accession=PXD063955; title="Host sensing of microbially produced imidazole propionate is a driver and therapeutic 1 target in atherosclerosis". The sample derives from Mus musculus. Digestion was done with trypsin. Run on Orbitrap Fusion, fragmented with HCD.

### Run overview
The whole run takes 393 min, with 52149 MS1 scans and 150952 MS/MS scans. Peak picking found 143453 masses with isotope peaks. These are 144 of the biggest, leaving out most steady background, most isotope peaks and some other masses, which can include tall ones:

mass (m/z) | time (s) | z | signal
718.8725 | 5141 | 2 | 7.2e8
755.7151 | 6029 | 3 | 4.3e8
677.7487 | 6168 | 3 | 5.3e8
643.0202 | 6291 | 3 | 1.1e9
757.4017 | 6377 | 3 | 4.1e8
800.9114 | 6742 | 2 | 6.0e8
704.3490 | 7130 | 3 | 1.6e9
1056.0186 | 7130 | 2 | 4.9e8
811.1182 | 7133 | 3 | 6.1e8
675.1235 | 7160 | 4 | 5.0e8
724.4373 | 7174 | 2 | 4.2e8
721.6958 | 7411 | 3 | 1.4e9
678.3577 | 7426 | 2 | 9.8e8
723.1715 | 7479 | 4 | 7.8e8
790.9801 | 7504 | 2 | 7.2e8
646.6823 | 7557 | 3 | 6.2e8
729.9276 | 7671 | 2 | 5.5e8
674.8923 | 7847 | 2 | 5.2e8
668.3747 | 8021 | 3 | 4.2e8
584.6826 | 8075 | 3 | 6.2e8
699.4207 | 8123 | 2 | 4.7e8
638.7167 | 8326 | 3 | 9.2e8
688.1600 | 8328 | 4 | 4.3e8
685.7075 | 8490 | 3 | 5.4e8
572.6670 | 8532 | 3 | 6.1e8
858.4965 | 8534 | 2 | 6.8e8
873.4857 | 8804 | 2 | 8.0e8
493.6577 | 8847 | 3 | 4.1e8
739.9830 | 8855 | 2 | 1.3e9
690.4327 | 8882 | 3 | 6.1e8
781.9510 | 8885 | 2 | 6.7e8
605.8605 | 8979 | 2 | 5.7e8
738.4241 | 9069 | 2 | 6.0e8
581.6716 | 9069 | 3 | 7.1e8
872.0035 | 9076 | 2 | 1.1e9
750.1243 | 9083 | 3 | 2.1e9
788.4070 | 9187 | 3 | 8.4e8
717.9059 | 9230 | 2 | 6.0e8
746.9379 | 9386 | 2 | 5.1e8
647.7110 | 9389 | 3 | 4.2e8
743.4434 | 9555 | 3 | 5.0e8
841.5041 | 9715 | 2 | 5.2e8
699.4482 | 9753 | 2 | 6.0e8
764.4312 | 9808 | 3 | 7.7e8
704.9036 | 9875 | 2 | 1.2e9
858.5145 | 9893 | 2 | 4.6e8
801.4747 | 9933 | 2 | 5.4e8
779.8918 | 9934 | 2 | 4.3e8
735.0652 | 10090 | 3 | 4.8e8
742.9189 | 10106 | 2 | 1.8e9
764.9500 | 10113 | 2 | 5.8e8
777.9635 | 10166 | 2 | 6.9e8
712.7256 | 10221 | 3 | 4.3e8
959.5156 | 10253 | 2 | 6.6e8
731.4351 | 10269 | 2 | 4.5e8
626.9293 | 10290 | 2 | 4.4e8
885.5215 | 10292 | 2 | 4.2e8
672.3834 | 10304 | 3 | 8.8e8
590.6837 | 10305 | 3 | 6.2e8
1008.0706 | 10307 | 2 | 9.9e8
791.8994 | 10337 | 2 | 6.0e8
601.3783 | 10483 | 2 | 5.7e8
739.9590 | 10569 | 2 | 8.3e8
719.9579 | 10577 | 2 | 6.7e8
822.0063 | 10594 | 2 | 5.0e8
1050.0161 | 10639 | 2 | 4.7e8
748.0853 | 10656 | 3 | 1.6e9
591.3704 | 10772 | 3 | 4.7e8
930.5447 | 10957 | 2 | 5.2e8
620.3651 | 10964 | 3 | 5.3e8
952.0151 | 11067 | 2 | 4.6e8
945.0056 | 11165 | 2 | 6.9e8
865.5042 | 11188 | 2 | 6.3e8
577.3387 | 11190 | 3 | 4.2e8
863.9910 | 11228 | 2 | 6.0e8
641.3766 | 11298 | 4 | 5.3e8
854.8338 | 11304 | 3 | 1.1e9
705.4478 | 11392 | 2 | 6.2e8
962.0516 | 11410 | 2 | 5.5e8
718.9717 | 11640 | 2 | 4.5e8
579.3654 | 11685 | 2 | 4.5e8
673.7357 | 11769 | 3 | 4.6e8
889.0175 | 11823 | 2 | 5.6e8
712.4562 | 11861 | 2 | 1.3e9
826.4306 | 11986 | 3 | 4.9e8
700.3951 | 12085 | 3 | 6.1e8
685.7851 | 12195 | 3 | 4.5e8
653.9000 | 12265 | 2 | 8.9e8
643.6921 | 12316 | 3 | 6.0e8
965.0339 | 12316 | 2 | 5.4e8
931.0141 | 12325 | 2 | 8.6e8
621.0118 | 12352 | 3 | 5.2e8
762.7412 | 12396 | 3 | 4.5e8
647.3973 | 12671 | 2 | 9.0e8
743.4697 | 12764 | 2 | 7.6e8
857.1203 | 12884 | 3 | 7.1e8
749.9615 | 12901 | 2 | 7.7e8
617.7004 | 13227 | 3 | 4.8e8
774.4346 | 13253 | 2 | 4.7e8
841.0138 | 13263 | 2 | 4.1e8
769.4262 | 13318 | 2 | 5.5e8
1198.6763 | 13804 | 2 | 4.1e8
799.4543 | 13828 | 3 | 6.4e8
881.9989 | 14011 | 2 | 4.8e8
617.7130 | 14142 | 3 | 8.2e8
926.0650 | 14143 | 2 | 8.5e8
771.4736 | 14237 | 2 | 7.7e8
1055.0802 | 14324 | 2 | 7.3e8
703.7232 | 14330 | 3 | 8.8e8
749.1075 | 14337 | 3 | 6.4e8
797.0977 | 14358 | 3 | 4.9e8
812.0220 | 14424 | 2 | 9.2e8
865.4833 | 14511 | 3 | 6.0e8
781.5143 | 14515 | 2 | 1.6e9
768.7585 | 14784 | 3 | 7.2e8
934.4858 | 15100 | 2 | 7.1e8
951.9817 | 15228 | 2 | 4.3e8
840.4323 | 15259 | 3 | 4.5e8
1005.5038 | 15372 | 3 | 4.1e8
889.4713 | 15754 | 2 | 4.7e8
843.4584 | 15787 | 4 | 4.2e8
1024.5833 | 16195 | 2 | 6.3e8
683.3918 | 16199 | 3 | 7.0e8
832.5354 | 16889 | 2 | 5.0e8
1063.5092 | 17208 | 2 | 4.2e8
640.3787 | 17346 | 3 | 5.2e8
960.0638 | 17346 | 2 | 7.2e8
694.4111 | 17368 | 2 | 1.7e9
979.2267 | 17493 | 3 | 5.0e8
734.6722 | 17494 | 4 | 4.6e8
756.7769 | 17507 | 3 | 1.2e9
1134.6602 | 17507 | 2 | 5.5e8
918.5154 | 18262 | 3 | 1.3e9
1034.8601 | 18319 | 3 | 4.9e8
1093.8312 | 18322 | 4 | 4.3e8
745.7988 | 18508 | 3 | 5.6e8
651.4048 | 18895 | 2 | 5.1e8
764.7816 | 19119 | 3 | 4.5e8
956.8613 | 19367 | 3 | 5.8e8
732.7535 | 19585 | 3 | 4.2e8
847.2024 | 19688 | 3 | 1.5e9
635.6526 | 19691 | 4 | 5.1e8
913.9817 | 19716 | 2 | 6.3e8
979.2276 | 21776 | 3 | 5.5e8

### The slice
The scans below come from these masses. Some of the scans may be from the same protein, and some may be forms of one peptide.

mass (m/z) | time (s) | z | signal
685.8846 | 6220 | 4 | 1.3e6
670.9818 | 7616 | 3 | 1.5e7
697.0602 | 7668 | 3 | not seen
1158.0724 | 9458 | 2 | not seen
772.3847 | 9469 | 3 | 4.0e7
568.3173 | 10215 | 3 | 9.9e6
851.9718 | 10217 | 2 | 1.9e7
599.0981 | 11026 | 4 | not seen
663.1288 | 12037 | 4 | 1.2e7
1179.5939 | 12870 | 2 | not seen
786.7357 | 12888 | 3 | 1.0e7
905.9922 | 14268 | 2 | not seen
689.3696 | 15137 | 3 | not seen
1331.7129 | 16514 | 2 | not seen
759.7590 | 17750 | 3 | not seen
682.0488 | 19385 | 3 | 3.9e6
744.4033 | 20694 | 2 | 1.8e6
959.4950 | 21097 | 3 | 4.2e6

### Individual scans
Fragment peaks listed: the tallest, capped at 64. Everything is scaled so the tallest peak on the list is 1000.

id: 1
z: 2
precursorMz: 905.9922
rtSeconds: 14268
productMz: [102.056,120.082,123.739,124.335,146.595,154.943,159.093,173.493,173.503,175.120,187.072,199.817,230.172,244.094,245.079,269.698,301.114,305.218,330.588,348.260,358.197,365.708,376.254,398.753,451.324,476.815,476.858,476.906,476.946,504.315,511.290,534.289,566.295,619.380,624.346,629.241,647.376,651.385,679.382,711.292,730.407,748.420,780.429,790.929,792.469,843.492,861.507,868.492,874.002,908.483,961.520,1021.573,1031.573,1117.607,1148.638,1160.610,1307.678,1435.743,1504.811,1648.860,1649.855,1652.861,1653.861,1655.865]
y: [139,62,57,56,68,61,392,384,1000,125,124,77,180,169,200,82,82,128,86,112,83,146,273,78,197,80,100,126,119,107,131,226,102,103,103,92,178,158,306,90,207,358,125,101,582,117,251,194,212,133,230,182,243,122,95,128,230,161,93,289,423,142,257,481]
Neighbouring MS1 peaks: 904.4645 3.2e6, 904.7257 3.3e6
Possible sequences:
1. [TMTpro]-AQFEQLC[Carbamidomethyl]ASLLAR, almost certain, 99%
Fragment annotation:
102.06	Imm-E
120.08	Imm-F
175.12	y1
305.22	intact tag
348.26	a1
376.25	b1
504.32	b2
651.39	b3
780.43	b4
908.48	b5
1021.57	b6
1031.57	y9
1160.61	y10
1307.68	y11
1435.74	y12

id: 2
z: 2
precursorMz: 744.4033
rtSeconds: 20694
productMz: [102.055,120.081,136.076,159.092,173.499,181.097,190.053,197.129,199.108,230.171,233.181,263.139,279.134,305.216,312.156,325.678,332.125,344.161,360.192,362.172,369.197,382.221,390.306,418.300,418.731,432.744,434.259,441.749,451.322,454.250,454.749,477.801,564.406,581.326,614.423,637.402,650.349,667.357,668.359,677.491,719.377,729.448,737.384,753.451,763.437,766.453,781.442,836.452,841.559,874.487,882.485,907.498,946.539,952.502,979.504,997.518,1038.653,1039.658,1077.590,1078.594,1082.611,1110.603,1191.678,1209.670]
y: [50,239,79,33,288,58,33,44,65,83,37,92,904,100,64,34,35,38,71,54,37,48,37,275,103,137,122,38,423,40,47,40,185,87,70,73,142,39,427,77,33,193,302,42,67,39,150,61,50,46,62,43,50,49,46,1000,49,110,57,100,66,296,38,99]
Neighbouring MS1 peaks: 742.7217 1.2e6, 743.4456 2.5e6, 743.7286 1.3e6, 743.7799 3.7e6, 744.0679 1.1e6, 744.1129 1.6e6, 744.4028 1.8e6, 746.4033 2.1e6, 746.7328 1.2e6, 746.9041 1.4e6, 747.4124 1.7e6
Possible sequences:
1. [TMTpro]-EFSITDLVPY, almost certain, 99%
Fragment annotation:
102.06	Imm-E
120.08	Imm-F
136.08	Imm-Y
197.13	int. VP
279.13	y2
305.22	intact tag
360.19	y3-18
434.26	b1
581.33	b2
650.35	b3-18
668.36	b3
753.45	a4
763.44	b4-18
781.44	b4
882.49	b5
979.50	b6-18
997.52	b6
1082.61	a7
1110.60	b7
1209.67	b8

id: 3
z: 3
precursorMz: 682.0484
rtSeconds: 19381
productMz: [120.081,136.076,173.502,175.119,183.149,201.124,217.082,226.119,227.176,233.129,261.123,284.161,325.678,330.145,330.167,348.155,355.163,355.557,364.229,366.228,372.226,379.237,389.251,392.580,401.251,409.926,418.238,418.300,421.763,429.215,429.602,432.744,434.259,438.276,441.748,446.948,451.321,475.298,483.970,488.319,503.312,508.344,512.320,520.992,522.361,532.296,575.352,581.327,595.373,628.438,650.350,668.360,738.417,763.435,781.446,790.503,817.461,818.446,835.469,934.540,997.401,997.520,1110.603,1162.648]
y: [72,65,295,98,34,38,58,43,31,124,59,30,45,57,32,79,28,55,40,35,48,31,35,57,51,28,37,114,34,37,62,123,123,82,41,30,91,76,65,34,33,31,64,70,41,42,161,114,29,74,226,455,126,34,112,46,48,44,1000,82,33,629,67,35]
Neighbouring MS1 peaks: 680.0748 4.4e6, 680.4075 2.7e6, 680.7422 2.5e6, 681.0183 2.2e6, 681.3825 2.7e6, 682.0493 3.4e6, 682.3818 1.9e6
Relative to scan 2, the neutral mass is about 556.33 Da heavier. Recurring here: that scan's b1, b2, b3, b4, b6 and b7. Moved by the same mass: scan 2's y2 to 835.47 (y7 here).
Possible sequences:
1. [TMTpro]-EFSITDLVPYSVTLR, almost certain, 99%
Fragment annotation:
120.08	Imm-F
136.08	Imm-Y
175.12	y1
201.12	int. SI
217.08	int. TD
233.13	int. PY-28
261.12	int. PY
330.15	int. PYS-18
330.17	int. ITD
348.16	int. PYS
372.23	y3-17
389.25	y3
418.24	y7^2+
434.26	b1
488.32	y4
575.35	y5
581.33	b2
650.35	b3-18
668.36	b3
738.42	y6
763.44	b4-18
781.45	b4
817.46	y7-18
818.45	y7-17
835.47	y7
934.54	y8
997.52	b6
1110.60	b7
1162.65	y10

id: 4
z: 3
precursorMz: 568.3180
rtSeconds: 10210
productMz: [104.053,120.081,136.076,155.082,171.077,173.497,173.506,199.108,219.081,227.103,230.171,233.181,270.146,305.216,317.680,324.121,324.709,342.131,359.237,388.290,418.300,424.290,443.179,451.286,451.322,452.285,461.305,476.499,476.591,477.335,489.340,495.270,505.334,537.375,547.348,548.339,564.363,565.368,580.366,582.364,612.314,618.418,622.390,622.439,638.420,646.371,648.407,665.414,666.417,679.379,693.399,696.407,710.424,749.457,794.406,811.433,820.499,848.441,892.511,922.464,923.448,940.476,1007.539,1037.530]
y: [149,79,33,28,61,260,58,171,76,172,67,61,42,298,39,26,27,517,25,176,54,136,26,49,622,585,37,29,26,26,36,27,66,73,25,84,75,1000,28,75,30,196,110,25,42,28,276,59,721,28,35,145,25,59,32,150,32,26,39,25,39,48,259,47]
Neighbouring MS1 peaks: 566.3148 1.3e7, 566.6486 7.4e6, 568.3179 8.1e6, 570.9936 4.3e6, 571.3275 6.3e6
Possible sequences:
1. [TMTpro]-FITPEDMNK[TMTpro], almost certain, 99%
Fragment annotation:
104.05	Imm-M
120.08	Imm-F
199.11	int. TP
227.10	int. PE
305.22	intact tag
324.12	int. PED-18
342.13	int. PED
424.29	a1
443.18	int. TPED
451.32	y1
452.29	b1
537.38	a2
548.34	y2-17
565.37	b2
638.42	a3
648.41	b3-18
666.42	b3
679.38	y3-17
696.41	y3
794.41	y4-17
811.43	y4
892.51	b5
922.46	y5-18
923.45	y5-17
940.48	y5
1007.54	b6
1037.53	y6

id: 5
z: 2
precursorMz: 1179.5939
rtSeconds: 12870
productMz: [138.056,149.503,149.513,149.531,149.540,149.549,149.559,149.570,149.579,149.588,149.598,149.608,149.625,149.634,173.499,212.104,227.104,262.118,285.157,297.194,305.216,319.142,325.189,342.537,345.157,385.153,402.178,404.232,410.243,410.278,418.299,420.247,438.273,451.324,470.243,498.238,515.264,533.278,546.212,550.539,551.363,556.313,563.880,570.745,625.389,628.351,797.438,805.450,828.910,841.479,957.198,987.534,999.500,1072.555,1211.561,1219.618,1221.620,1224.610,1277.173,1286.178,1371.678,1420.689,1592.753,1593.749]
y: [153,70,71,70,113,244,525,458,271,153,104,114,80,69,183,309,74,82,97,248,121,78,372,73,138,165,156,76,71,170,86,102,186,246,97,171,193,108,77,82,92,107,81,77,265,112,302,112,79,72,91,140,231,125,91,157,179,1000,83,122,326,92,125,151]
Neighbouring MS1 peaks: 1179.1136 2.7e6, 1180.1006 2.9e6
Possible sequences:
1. IGNFTIQNVFPQSDGDSSK[TMTpro], highly likely, 90%
Fragment annotation:
285.16	b3
305.22	intact tag
319.14	int. GNF
451.32	y1
515.26	b5-18
533.28	b5
625.39	y3
628.35	b6-18
797.44	y5
987.53	b9
999.50	y7
1224.61	y9
1371.68	y10

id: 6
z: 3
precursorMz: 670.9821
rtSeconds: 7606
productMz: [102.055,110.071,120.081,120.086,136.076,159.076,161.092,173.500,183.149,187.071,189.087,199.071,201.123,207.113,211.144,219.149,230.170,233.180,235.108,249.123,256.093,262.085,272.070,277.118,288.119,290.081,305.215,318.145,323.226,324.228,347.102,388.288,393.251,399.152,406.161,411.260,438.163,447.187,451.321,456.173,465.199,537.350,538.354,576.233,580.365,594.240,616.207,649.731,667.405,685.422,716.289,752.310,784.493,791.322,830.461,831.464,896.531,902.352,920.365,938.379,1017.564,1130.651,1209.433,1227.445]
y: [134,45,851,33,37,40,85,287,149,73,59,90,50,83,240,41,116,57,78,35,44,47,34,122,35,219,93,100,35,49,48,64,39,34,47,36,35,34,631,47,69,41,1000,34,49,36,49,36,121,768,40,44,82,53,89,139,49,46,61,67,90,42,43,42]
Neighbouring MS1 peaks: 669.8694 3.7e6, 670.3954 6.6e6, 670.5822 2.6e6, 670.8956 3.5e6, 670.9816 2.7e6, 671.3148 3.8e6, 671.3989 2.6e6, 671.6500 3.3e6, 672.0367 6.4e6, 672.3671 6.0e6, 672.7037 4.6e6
Possible sequences:
1. TSFEEGTGEC[Carbamidomethyl]EVFSK[TMTpro], almost certain, 99%
Fragment annotation:
102.06	Imm-E
120.08	Imm-F
159.08	int. GT
161.09	a2
187.07	int. EG
189.09	b2
207.11	int. SF-28
235.11	int. SF
249.12	int. FE-28
262.09	int. EC[Carbamidomethyl]-28
272.07	int. EC[Carbamidomethyl]-18
277.12	int. FE
288.12	int. EGT
290.08	int. EC[Carbamidomethyl]
305.22	intact tag
318.15	b3-18
347.10	int. GEC[Carbamidomethyl]
406.16	int. FEE
447.19	b4-18
451.32	y1
465.20	b4
538.35	y2
576.23	b5-18
594.24	b5
667.41	y3-18
685.42	y3
752.31	b7
784.49	y4
791.32	b8-18
920.37	b9-18
938.38	b9
1209.43	b11-18
1227.45	b11

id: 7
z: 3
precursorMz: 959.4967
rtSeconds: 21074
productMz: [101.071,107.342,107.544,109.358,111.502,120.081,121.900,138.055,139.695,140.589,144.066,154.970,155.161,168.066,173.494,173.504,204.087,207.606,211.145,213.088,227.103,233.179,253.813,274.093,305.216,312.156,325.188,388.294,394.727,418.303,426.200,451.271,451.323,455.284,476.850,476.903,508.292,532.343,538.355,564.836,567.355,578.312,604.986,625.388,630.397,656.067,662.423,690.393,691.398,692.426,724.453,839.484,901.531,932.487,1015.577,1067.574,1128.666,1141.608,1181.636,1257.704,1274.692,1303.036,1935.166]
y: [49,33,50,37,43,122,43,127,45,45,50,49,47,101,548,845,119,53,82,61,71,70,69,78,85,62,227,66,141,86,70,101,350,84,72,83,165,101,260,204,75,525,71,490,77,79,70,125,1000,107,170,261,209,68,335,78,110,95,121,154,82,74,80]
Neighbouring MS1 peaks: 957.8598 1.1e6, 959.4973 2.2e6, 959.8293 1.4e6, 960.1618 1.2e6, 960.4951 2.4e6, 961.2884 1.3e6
Possible sequences:
1. [TMTpro]-ASDLPLNIEC[Carbamidomethyl]FMNDLDVSSK[TMTpro], almost certain, 99%
Fragment annotation:
120.08	Imm-F
211.15	int. LP
305.22	intact tag
325.19	int. PLN
451.32	y1
538.36	y2
578.31	b3
625.39	y3
691.40	b4
724.45	y4
839.48	y5
901.53	b6
1015.58	b7
1128.67	b8
1181.64	y8
1257.70	b9

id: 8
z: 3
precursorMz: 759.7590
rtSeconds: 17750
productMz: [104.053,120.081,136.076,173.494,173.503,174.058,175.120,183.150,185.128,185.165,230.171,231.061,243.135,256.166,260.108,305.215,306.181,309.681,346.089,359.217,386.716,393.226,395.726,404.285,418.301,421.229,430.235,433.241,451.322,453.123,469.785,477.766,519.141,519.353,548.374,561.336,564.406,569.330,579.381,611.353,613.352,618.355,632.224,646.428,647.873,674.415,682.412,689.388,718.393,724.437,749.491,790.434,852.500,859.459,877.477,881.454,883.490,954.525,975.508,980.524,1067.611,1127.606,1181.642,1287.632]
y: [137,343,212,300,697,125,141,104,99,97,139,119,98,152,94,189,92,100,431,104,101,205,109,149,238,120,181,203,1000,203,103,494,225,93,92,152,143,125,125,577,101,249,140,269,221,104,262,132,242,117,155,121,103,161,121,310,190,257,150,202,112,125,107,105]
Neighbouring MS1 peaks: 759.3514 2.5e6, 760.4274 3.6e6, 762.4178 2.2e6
Possible sequences:
1. [TMTpro]-YTISNALNLMQIC[Carbamidomethyl]K[TMTpro], almost certain, 99%
Fragment annotation:
104.05	Imm-M
136.08	Imm-Y
305.22	intact tag
306.18	y2^2+
451.32	y1
569.33	b2
611.35	y2
682.41	b3
689.39	y9-17^2+
724.44	y3
852.50	y4
883.49	b5
954.53	b6
1067.61	b7
1181.64	b8

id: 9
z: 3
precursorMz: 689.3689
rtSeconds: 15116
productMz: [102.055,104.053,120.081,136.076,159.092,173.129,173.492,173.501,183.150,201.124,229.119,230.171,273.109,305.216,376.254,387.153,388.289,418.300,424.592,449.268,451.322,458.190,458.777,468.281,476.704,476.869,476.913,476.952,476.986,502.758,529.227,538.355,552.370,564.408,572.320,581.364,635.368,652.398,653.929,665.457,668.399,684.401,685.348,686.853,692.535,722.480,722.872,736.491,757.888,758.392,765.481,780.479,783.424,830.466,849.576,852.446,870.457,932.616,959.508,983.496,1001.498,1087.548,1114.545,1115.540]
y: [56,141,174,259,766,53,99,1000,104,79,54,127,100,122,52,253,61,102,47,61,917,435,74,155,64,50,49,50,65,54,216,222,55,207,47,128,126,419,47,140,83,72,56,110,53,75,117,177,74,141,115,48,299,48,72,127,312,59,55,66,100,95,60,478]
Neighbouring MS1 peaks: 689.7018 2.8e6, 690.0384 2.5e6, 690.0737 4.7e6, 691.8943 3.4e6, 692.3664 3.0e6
Possible sequences:
1. [TMTpro]-YISDSMNWLNSK[TMTpro], almost certain, 99%
Fragment annotation:
104.05	Imm-M
136.08	Imm-Y
159.09	Imm-W
173.13	int. IS-28
201.12	int. IS
305.22	intact tag
451.32	y1
468.28	b1
538.36	y2
581.36	b2
635.37	y3-17
652.40	y3
668.40	b3
765.48	y4
783.42	b4
852.45	b5-18
870.46	b5
983.50	b6-18
1001.50	b6
1087.55	a7
1115.54	b7

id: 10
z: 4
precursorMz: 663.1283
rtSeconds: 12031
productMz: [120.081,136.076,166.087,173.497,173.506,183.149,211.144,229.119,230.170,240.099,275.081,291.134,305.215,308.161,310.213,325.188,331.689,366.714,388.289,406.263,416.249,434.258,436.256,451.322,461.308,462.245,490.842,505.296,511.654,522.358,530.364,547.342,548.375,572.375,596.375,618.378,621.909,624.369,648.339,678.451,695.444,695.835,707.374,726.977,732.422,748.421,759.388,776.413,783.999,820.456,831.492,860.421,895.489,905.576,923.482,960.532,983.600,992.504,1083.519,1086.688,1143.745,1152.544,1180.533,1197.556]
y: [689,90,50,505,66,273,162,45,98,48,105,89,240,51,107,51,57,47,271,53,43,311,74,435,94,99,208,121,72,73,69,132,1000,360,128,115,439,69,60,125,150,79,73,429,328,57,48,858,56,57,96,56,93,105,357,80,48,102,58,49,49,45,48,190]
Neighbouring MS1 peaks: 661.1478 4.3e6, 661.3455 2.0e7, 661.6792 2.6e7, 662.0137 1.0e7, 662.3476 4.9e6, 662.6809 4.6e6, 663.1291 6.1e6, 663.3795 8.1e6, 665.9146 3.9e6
Possible sequences:
1. [TMTpro]-ELDNFC[Carbamidomethyl]NPIVYK[TMTpro]PK[TMTpro], almost certain, 99%
Fragment annotation:
120.08	Imm-F
136.08	Imm-Y
183.15	int. PI-28
211.14	int. PI
229.12	int. LD
275.08	int. C[Carbamidomethyl]N
305.22	intact tag
310.21	int. PIV
325.19	int. NPI
406.26	a1
434.26	b1
451.32	y1
490.84	y3^2+
530.36	y2-18
547.34	b2
548.38	y2
572.38	y4^2+
596.38	int. YK[TMTpro]
621.91	y5^2+
678.45	y6^2+
695.44	int. VYK[TMTpro]
726.98	y7^2+
748.42	a4
759.39	b4-17
776.41	b4
784.00	y8^2+
895.49	a5
905.58	int. PIVYK[TMTpro]
923.48	b5
1083.52	b6
1143.75	y4
1180.53	b7-17
1197.56	b7

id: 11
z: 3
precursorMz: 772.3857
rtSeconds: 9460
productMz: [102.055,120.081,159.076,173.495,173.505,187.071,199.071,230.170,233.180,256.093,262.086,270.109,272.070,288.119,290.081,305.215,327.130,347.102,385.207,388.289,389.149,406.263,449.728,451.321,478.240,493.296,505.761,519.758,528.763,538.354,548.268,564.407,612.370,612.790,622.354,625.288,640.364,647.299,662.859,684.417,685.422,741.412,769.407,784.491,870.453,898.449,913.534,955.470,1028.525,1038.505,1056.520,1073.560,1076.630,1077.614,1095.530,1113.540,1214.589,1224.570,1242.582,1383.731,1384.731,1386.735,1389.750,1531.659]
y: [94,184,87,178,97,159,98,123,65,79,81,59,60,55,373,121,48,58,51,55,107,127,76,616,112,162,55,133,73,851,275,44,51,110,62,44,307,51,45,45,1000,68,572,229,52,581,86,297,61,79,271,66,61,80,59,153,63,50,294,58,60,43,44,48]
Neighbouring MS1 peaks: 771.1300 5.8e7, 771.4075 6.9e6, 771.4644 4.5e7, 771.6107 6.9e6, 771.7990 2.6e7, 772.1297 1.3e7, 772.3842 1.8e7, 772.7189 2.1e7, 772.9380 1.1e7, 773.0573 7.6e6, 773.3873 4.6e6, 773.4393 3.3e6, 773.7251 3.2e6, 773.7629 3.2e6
Relative to scan 6, this peptide measures about 304.21 Da heavier. Shared peaks include that scan's y1, y2, y3 and y4. Shifted by that mass: scan 6's b2 to 493.30, b4 to 769.41, b5 to 898.45, b7 to 1056.52, b9 to 1242.58.
Possible sequences:
1. [TMTpro]-TSFEEGTGEC[Carbamidomethyl]EVFSK[TMTpro], almost certain, 99%
Fragment annotation:
102.06	Imm-E
120.08	Imm-F
159.08	int. GT
187.07	int. EG
262.09	int. EC[Carbamidomethyl]-28
270.11	int. EGT-18
272.07	int. EC[Carbamidomethyl]-18
288.12	int. EGT
290.08	int. EC[Carbamidomethyl]
305.22	intact tag
347.10	int. GEC[Carbamidomethyl]
389.15	int. C[Carbamidomethyl]EV
406.26	b1
451.32	y1
493.30	b2
538.35	y2
612.37	a3
622.35	b3-18
640.36	b3
685.42	y3
741.41	a4
769.41	b4
784.49	y4
870.45	a5
898.45	b5
913.53	y5
955.47	b6
1028.53	a7
1038.51	b7-18
1056.52	b7
1073.56	y6
1095.53	b8-18
1113.54	b8
1214.59	a9
1224.57	b9-18
1242.58	b9
1531.66	b11

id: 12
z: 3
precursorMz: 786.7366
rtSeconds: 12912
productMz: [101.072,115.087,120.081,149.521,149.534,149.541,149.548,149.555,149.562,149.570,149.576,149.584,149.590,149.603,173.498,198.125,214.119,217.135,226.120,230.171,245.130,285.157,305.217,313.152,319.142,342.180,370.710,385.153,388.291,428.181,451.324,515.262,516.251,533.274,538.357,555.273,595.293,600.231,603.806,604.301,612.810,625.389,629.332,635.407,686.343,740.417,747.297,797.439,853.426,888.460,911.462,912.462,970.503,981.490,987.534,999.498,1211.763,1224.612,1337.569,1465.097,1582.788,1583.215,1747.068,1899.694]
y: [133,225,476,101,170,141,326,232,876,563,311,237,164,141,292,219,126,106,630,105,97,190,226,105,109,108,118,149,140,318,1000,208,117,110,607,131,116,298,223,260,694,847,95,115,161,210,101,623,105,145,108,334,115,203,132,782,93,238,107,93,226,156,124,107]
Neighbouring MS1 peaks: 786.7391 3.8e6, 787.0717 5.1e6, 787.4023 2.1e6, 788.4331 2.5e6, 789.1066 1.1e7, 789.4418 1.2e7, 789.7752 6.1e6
The same neutral mass as scan 5, in a different charge state. Shared peaks include scan 5's b3, b5, b9, y1, y3, y5, y7 and y9.
Possible sequences:
1. IGNFTIQNVFPQSDGDSSK[TMTpro], almost certain, 99%
Fragment annotation:
101.07	Imm-Q
120.08	Imm-F
198.13	int. PQ-28
214.12	int. NV
217.14	int. FP-28
226.12	int. PQ
245.13	int. FP
285.16	b3
305.22	intact tag
313.15	int. PQS
319.14	int. GNF
342.18	int. QNV
370.71	y4^2+
428.18	int. PQSD
451.32	y1
515.26	b5-18
516.25	b5-17
533.27	b5
538.36	y2
555.27	y8-18^2+
600.23	int. PQSDGD
603.81	y9-18^2+
604.30	y9-17^2+
612.81	y9^2+
625.39	y3
629.33	b6-17
686.34	y10^2+
740.42	y4
797.44	y5
888.46	b8
912.46	y6
970.50	b9-17
981.49	y7-18
987.53	b9
999.50	y7
1224.61	y9

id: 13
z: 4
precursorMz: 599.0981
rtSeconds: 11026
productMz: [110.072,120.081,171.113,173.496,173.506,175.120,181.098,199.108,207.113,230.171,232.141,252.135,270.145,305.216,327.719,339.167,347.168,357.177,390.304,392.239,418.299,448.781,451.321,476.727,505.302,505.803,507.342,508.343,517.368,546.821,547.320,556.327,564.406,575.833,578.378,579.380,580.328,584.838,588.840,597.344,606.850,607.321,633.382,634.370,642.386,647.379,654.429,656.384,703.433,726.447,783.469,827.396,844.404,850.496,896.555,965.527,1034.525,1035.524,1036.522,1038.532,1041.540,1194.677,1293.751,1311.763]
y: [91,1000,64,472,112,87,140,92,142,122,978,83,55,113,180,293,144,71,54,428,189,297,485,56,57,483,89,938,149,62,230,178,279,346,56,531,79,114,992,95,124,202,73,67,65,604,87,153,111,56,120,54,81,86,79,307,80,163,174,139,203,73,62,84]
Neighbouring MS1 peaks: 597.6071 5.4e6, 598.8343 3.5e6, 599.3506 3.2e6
Possible sequences:
1. [TMTpro]-IVHELNTTVPTASFAGK[TMTpro], almost certain, 99%
Fragment annotation:
110.07	Imm-H
120.08	Imm-F
171.11	int. PT-28
181.10	int. PT-18
199.11	int. PT
252.14	int. PTA-18
270.15	int. PTA
305.22	intact tag
327.72	b3^2+
339.17	int. ELN-18
357.18	int. ELN
390.30	a1
392.24	b4^2+
418.30	b1
448.78	b5^2+
451.32	y1
505.80	b6^2+
508.34	y2
517.37	b2
547.32	b7-18^2+
556.33	b7^2+
579.38	y3
606.85	b8^2+
647.38	b9-18^2+
654.43	b3
656.38	b9^2+
726.45	y4
783.47	b4
896.56	b5
1194.68	b8-18
1293.75	b9-18
1311.76	b9

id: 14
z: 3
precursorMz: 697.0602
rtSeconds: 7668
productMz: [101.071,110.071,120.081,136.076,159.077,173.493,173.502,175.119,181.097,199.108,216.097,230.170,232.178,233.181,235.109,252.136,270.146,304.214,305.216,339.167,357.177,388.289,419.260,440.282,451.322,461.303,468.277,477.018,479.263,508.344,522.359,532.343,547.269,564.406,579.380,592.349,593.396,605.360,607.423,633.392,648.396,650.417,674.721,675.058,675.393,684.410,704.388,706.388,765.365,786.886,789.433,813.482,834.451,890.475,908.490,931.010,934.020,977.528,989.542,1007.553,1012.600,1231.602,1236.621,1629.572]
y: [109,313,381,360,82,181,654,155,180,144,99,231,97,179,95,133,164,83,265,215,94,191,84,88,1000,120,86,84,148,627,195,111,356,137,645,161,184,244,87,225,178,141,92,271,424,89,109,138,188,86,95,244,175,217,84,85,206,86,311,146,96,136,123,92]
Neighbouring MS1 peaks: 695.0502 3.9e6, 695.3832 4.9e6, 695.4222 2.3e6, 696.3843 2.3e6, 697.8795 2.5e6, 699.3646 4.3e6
Against scan 13, the neutral mass is about 304.20 Da lighter. The peaks in common include scan 13's y1, y2 and y3. Shifted by that mass: that scan's b4 to 479.26, b5 to 592.35, b9 to 1007.55.
Possible sequences:
1. IVHELNTTVPTASFAGK[TMTpro], almost certain, 99%
Fragment annotation:
110.07	Imm-H
120.08	Imm-F
252.14	int. PTA-18
270.15	int. PTA
305.22	intact tag
339.17	int. ELN-18
357.18	int. ELN
451.32	y1
479.26	b4
508.34	y2
579.38	y3
592.35	b5
706.39	b6
789.43	b7-18
813.48	y5
890.48	b8-18
908.49	b8
989.54	b9-18
1007.55	b9

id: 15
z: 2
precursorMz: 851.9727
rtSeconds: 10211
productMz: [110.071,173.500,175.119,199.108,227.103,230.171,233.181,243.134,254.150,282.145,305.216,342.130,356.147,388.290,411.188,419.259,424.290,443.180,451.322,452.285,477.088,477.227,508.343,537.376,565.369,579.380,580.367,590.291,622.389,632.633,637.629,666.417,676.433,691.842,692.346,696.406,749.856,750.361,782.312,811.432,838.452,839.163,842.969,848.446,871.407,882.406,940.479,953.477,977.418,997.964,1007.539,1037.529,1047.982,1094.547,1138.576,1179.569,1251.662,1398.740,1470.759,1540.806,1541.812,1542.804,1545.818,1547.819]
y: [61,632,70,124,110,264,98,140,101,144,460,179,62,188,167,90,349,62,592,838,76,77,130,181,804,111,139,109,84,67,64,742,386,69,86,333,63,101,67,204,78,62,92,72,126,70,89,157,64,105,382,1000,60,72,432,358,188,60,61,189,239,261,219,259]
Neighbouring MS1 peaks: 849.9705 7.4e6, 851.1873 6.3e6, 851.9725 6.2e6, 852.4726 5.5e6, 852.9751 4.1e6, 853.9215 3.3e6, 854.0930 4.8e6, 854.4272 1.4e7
The same neutral mass as scan 4, at another charge and at about the same time. Shared peaks include that scan's b2, b3, b6, y1, y3, y4, y5 and y6.
Possible sequences:
1. [TMTpro]-FITPEDMNK[TMTpro], almost certain, 99%
Fragment annotation:
199.11	int. TP
227.10	int. PE
305.22	intact tag
342.13	int. PED
424.29	a1
443.18	int. TPED
451.32	y1
452.29	b1
537.38	a2
565.37	b2
666.42	b3
696.41	y3
811.43	y4
842.97	parent-18^2+
940.48	y5
1007.54	b6
1037.53	y6
1138.58	b7
1251.66	y8

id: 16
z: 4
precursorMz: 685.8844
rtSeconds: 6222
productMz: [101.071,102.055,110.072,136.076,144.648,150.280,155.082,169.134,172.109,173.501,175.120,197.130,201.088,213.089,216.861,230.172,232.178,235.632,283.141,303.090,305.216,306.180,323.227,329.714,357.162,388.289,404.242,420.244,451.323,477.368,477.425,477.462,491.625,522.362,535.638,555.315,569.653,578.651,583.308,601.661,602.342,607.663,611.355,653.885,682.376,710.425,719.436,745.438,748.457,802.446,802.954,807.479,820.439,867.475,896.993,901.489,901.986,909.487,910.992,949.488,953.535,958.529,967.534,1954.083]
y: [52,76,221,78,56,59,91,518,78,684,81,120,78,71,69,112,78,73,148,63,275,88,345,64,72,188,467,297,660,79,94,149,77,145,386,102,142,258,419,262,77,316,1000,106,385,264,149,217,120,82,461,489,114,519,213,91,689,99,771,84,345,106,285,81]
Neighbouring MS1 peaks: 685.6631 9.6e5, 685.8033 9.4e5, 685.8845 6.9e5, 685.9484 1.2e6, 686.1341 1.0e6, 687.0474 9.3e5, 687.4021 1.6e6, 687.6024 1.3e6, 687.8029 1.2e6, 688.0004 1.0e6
Possible sequences:
1. [TMTpro]-K[TMTpro]PRPSEADDESLPVC[Carbamidomethyl]K[TMTpro], almost certain, 99%
Fragment annotation:
102.06	Imm-E
169.13	int. PV-28
197.13	int. PV
201.09	int. EA
305.22	intact tag
306.18	y2^2+
357.16	int. PVC[Carbamidomethyl]
404.24	y4^2+
451.32	y1
535.64	b9^3+
578.65	b10^3+
607.66	b11^3+
611.36	y2
710.43	y3
745.44	b8^2+
802.95	b9^2+
807.48	y4
867.48	b10^2+
901.99	b11-18^2+
910.99	b11^2+
958.53	b12-18^2+
967.53	b12^2+

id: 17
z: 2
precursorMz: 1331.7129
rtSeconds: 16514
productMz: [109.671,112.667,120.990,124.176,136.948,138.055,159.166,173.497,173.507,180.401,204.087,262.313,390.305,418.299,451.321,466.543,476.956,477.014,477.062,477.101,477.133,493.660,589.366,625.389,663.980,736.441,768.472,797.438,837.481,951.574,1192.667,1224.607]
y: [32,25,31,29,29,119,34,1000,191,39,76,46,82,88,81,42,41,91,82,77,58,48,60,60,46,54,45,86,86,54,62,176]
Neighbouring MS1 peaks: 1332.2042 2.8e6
Relative to scan 12, the neutral mass is about 304.22 Da heavier. Recurring here: scan 12's y1, y3, y5 and y9. Shifted by that mass: that scan's b3 to 589.37, b5 to 837.48, b8 to 1192.67.
Possible sequences:
1. [TMTpro]-IGNFTIQNVFPQSDGDSSK[TMTpro], highly likely, 90%
Fragment annotation:
390.31	a1
418.30	b1
451.32	y1
589.37	b3
625.39	y3
736.44	b4
797.44	y5
837.48	b5
1192.67	b8
1224.61	y9

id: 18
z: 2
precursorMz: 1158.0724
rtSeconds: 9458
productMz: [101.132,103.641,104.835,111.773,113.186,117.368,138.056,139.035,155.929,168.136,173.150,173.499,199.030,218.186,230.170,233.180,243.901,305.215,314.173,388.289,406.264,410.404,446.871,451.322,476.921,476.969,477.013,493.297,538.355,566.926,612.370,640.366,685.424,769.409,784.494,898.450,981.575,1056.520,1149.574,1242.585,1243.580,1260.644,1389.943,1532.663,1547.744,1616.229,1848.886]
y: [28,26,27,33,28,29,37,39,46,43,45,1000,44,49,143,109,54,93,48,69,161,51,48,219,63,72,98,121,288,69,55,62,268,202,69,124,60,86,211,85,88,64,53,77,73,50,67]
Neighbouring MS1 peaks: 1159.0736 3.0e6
The same neutral mass as scan 11, in a different charge state and at about the same time. Recurring here: scan 11's b4, b5, b7, b9, y1, y2, y3 and y4.
Possible sequences:
1. [TMTpro]-TSFEEGTGEC[Carbamidomethyl]EVFSK[TMTpro], almost certain, 99%
Fragment annotation:
305.22	intact tag
406.26	b1
451.32	y1
493.30	b2
538.36	y2
612.37	a3
640.37	b3
685.42	y3
769.41	b4
784.49	y4
898.45	b5
1056.52	b7
1149.57	parent-17^2+
1242.59	b9
1243.58	b9 iso1

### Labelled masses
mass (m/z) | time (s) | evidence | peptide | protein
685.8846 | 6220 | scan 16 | [TMTpro]-K[TMTpro]PRPSEADDESLPVC[Carbamidomethyl]K[TMTpro] | Rpp30
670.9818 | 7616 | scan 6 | TSFEEGTGEC[Carbamidomethyl]EVFSK[TMTpro] | Hspa4l
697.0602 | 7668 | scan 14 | IVHELNTTVPTASFAGK[TMTpro] | Mix23
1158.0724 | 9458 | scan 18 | [TMTpro]-TSFEEGTGEC[Carbamidomethyl]EVFSK[TMTpro] | Hspa4l
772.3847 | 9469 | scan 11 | [TMTpro]-TSFEEGTGEC[Carbamidomethyl]EVFSK[TMTpro] | Hspa4l
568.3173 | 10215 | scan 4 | [TMTpro]-FITPEDMNK[TMTpro] | Hspa4l
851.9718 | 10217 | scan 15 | [TMTpro]-FITPEDMNK[TMTpro] | Hspa4l
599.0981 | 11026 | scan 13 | [TMTpro]-IVHELNTTVPTASFAGK[TMTpro] | Mix23
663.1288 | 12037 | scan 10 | [TMTpro]-ELDNFC[Carbamidomethyl]NPIVYK[TMTpro]PK[TMTpro] | Hspa4l
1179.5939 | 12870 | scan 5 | IGNFTIQNVFPQSDGDSSK[TMTpro] | Hspa4l
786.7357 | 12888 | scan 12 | IGNFTIQNVFPQSDGDSSK[TMTpro] | Hspa4l
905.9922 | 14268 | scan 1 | [TMTpro]-AQFEQLC[Carbamidomethyl]ASLLAR | Hspa4l
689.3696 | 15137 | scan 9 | [TMTpro]-YISDSMNWLNSK[TMTpro] | Hspa4l
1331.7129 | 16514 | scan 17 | [TMTpro]-IGNFTIQNVFPQSDGDSSK[TMTpro] | Hspa4l
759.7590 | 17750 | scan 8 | [TMTpro]-YTISNALNLMQIC[Carbamidomethyl]K[TMTpro] | Rpp30
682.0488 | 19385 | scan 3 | [TMTpro]-EFSITDLVPYSVTLR | Hspa4l
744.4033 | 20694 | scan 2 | [TMTpro]-EFSITDLVPY | Hspa4l
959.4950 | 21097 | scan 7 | [TMTpro]-ASDLPLNIEC[Carbamidomethyl]FMNDLDVSSK[TMTpro] | Hspa4l

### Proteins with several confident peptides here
- Scans 1, 2, 3, 4, 5, 6, 7, 9, 10, 11, 12, 15, 17 and 18: 9 peptides of Heat shock 70 kDa protein 4L (Hspa4l, P48722). These scans cover residues 281-300, 304-316, 391-405, 408-422, 459-477, 642-650, 740-751 and 777-790 of its 838 residues.
- Scans 8 and 16: 2 peptides of Ribonuclease P protein subunit p30 (Rpp30, O88796). These scans cover residues 168-181 and 247-262 of its 268 residues.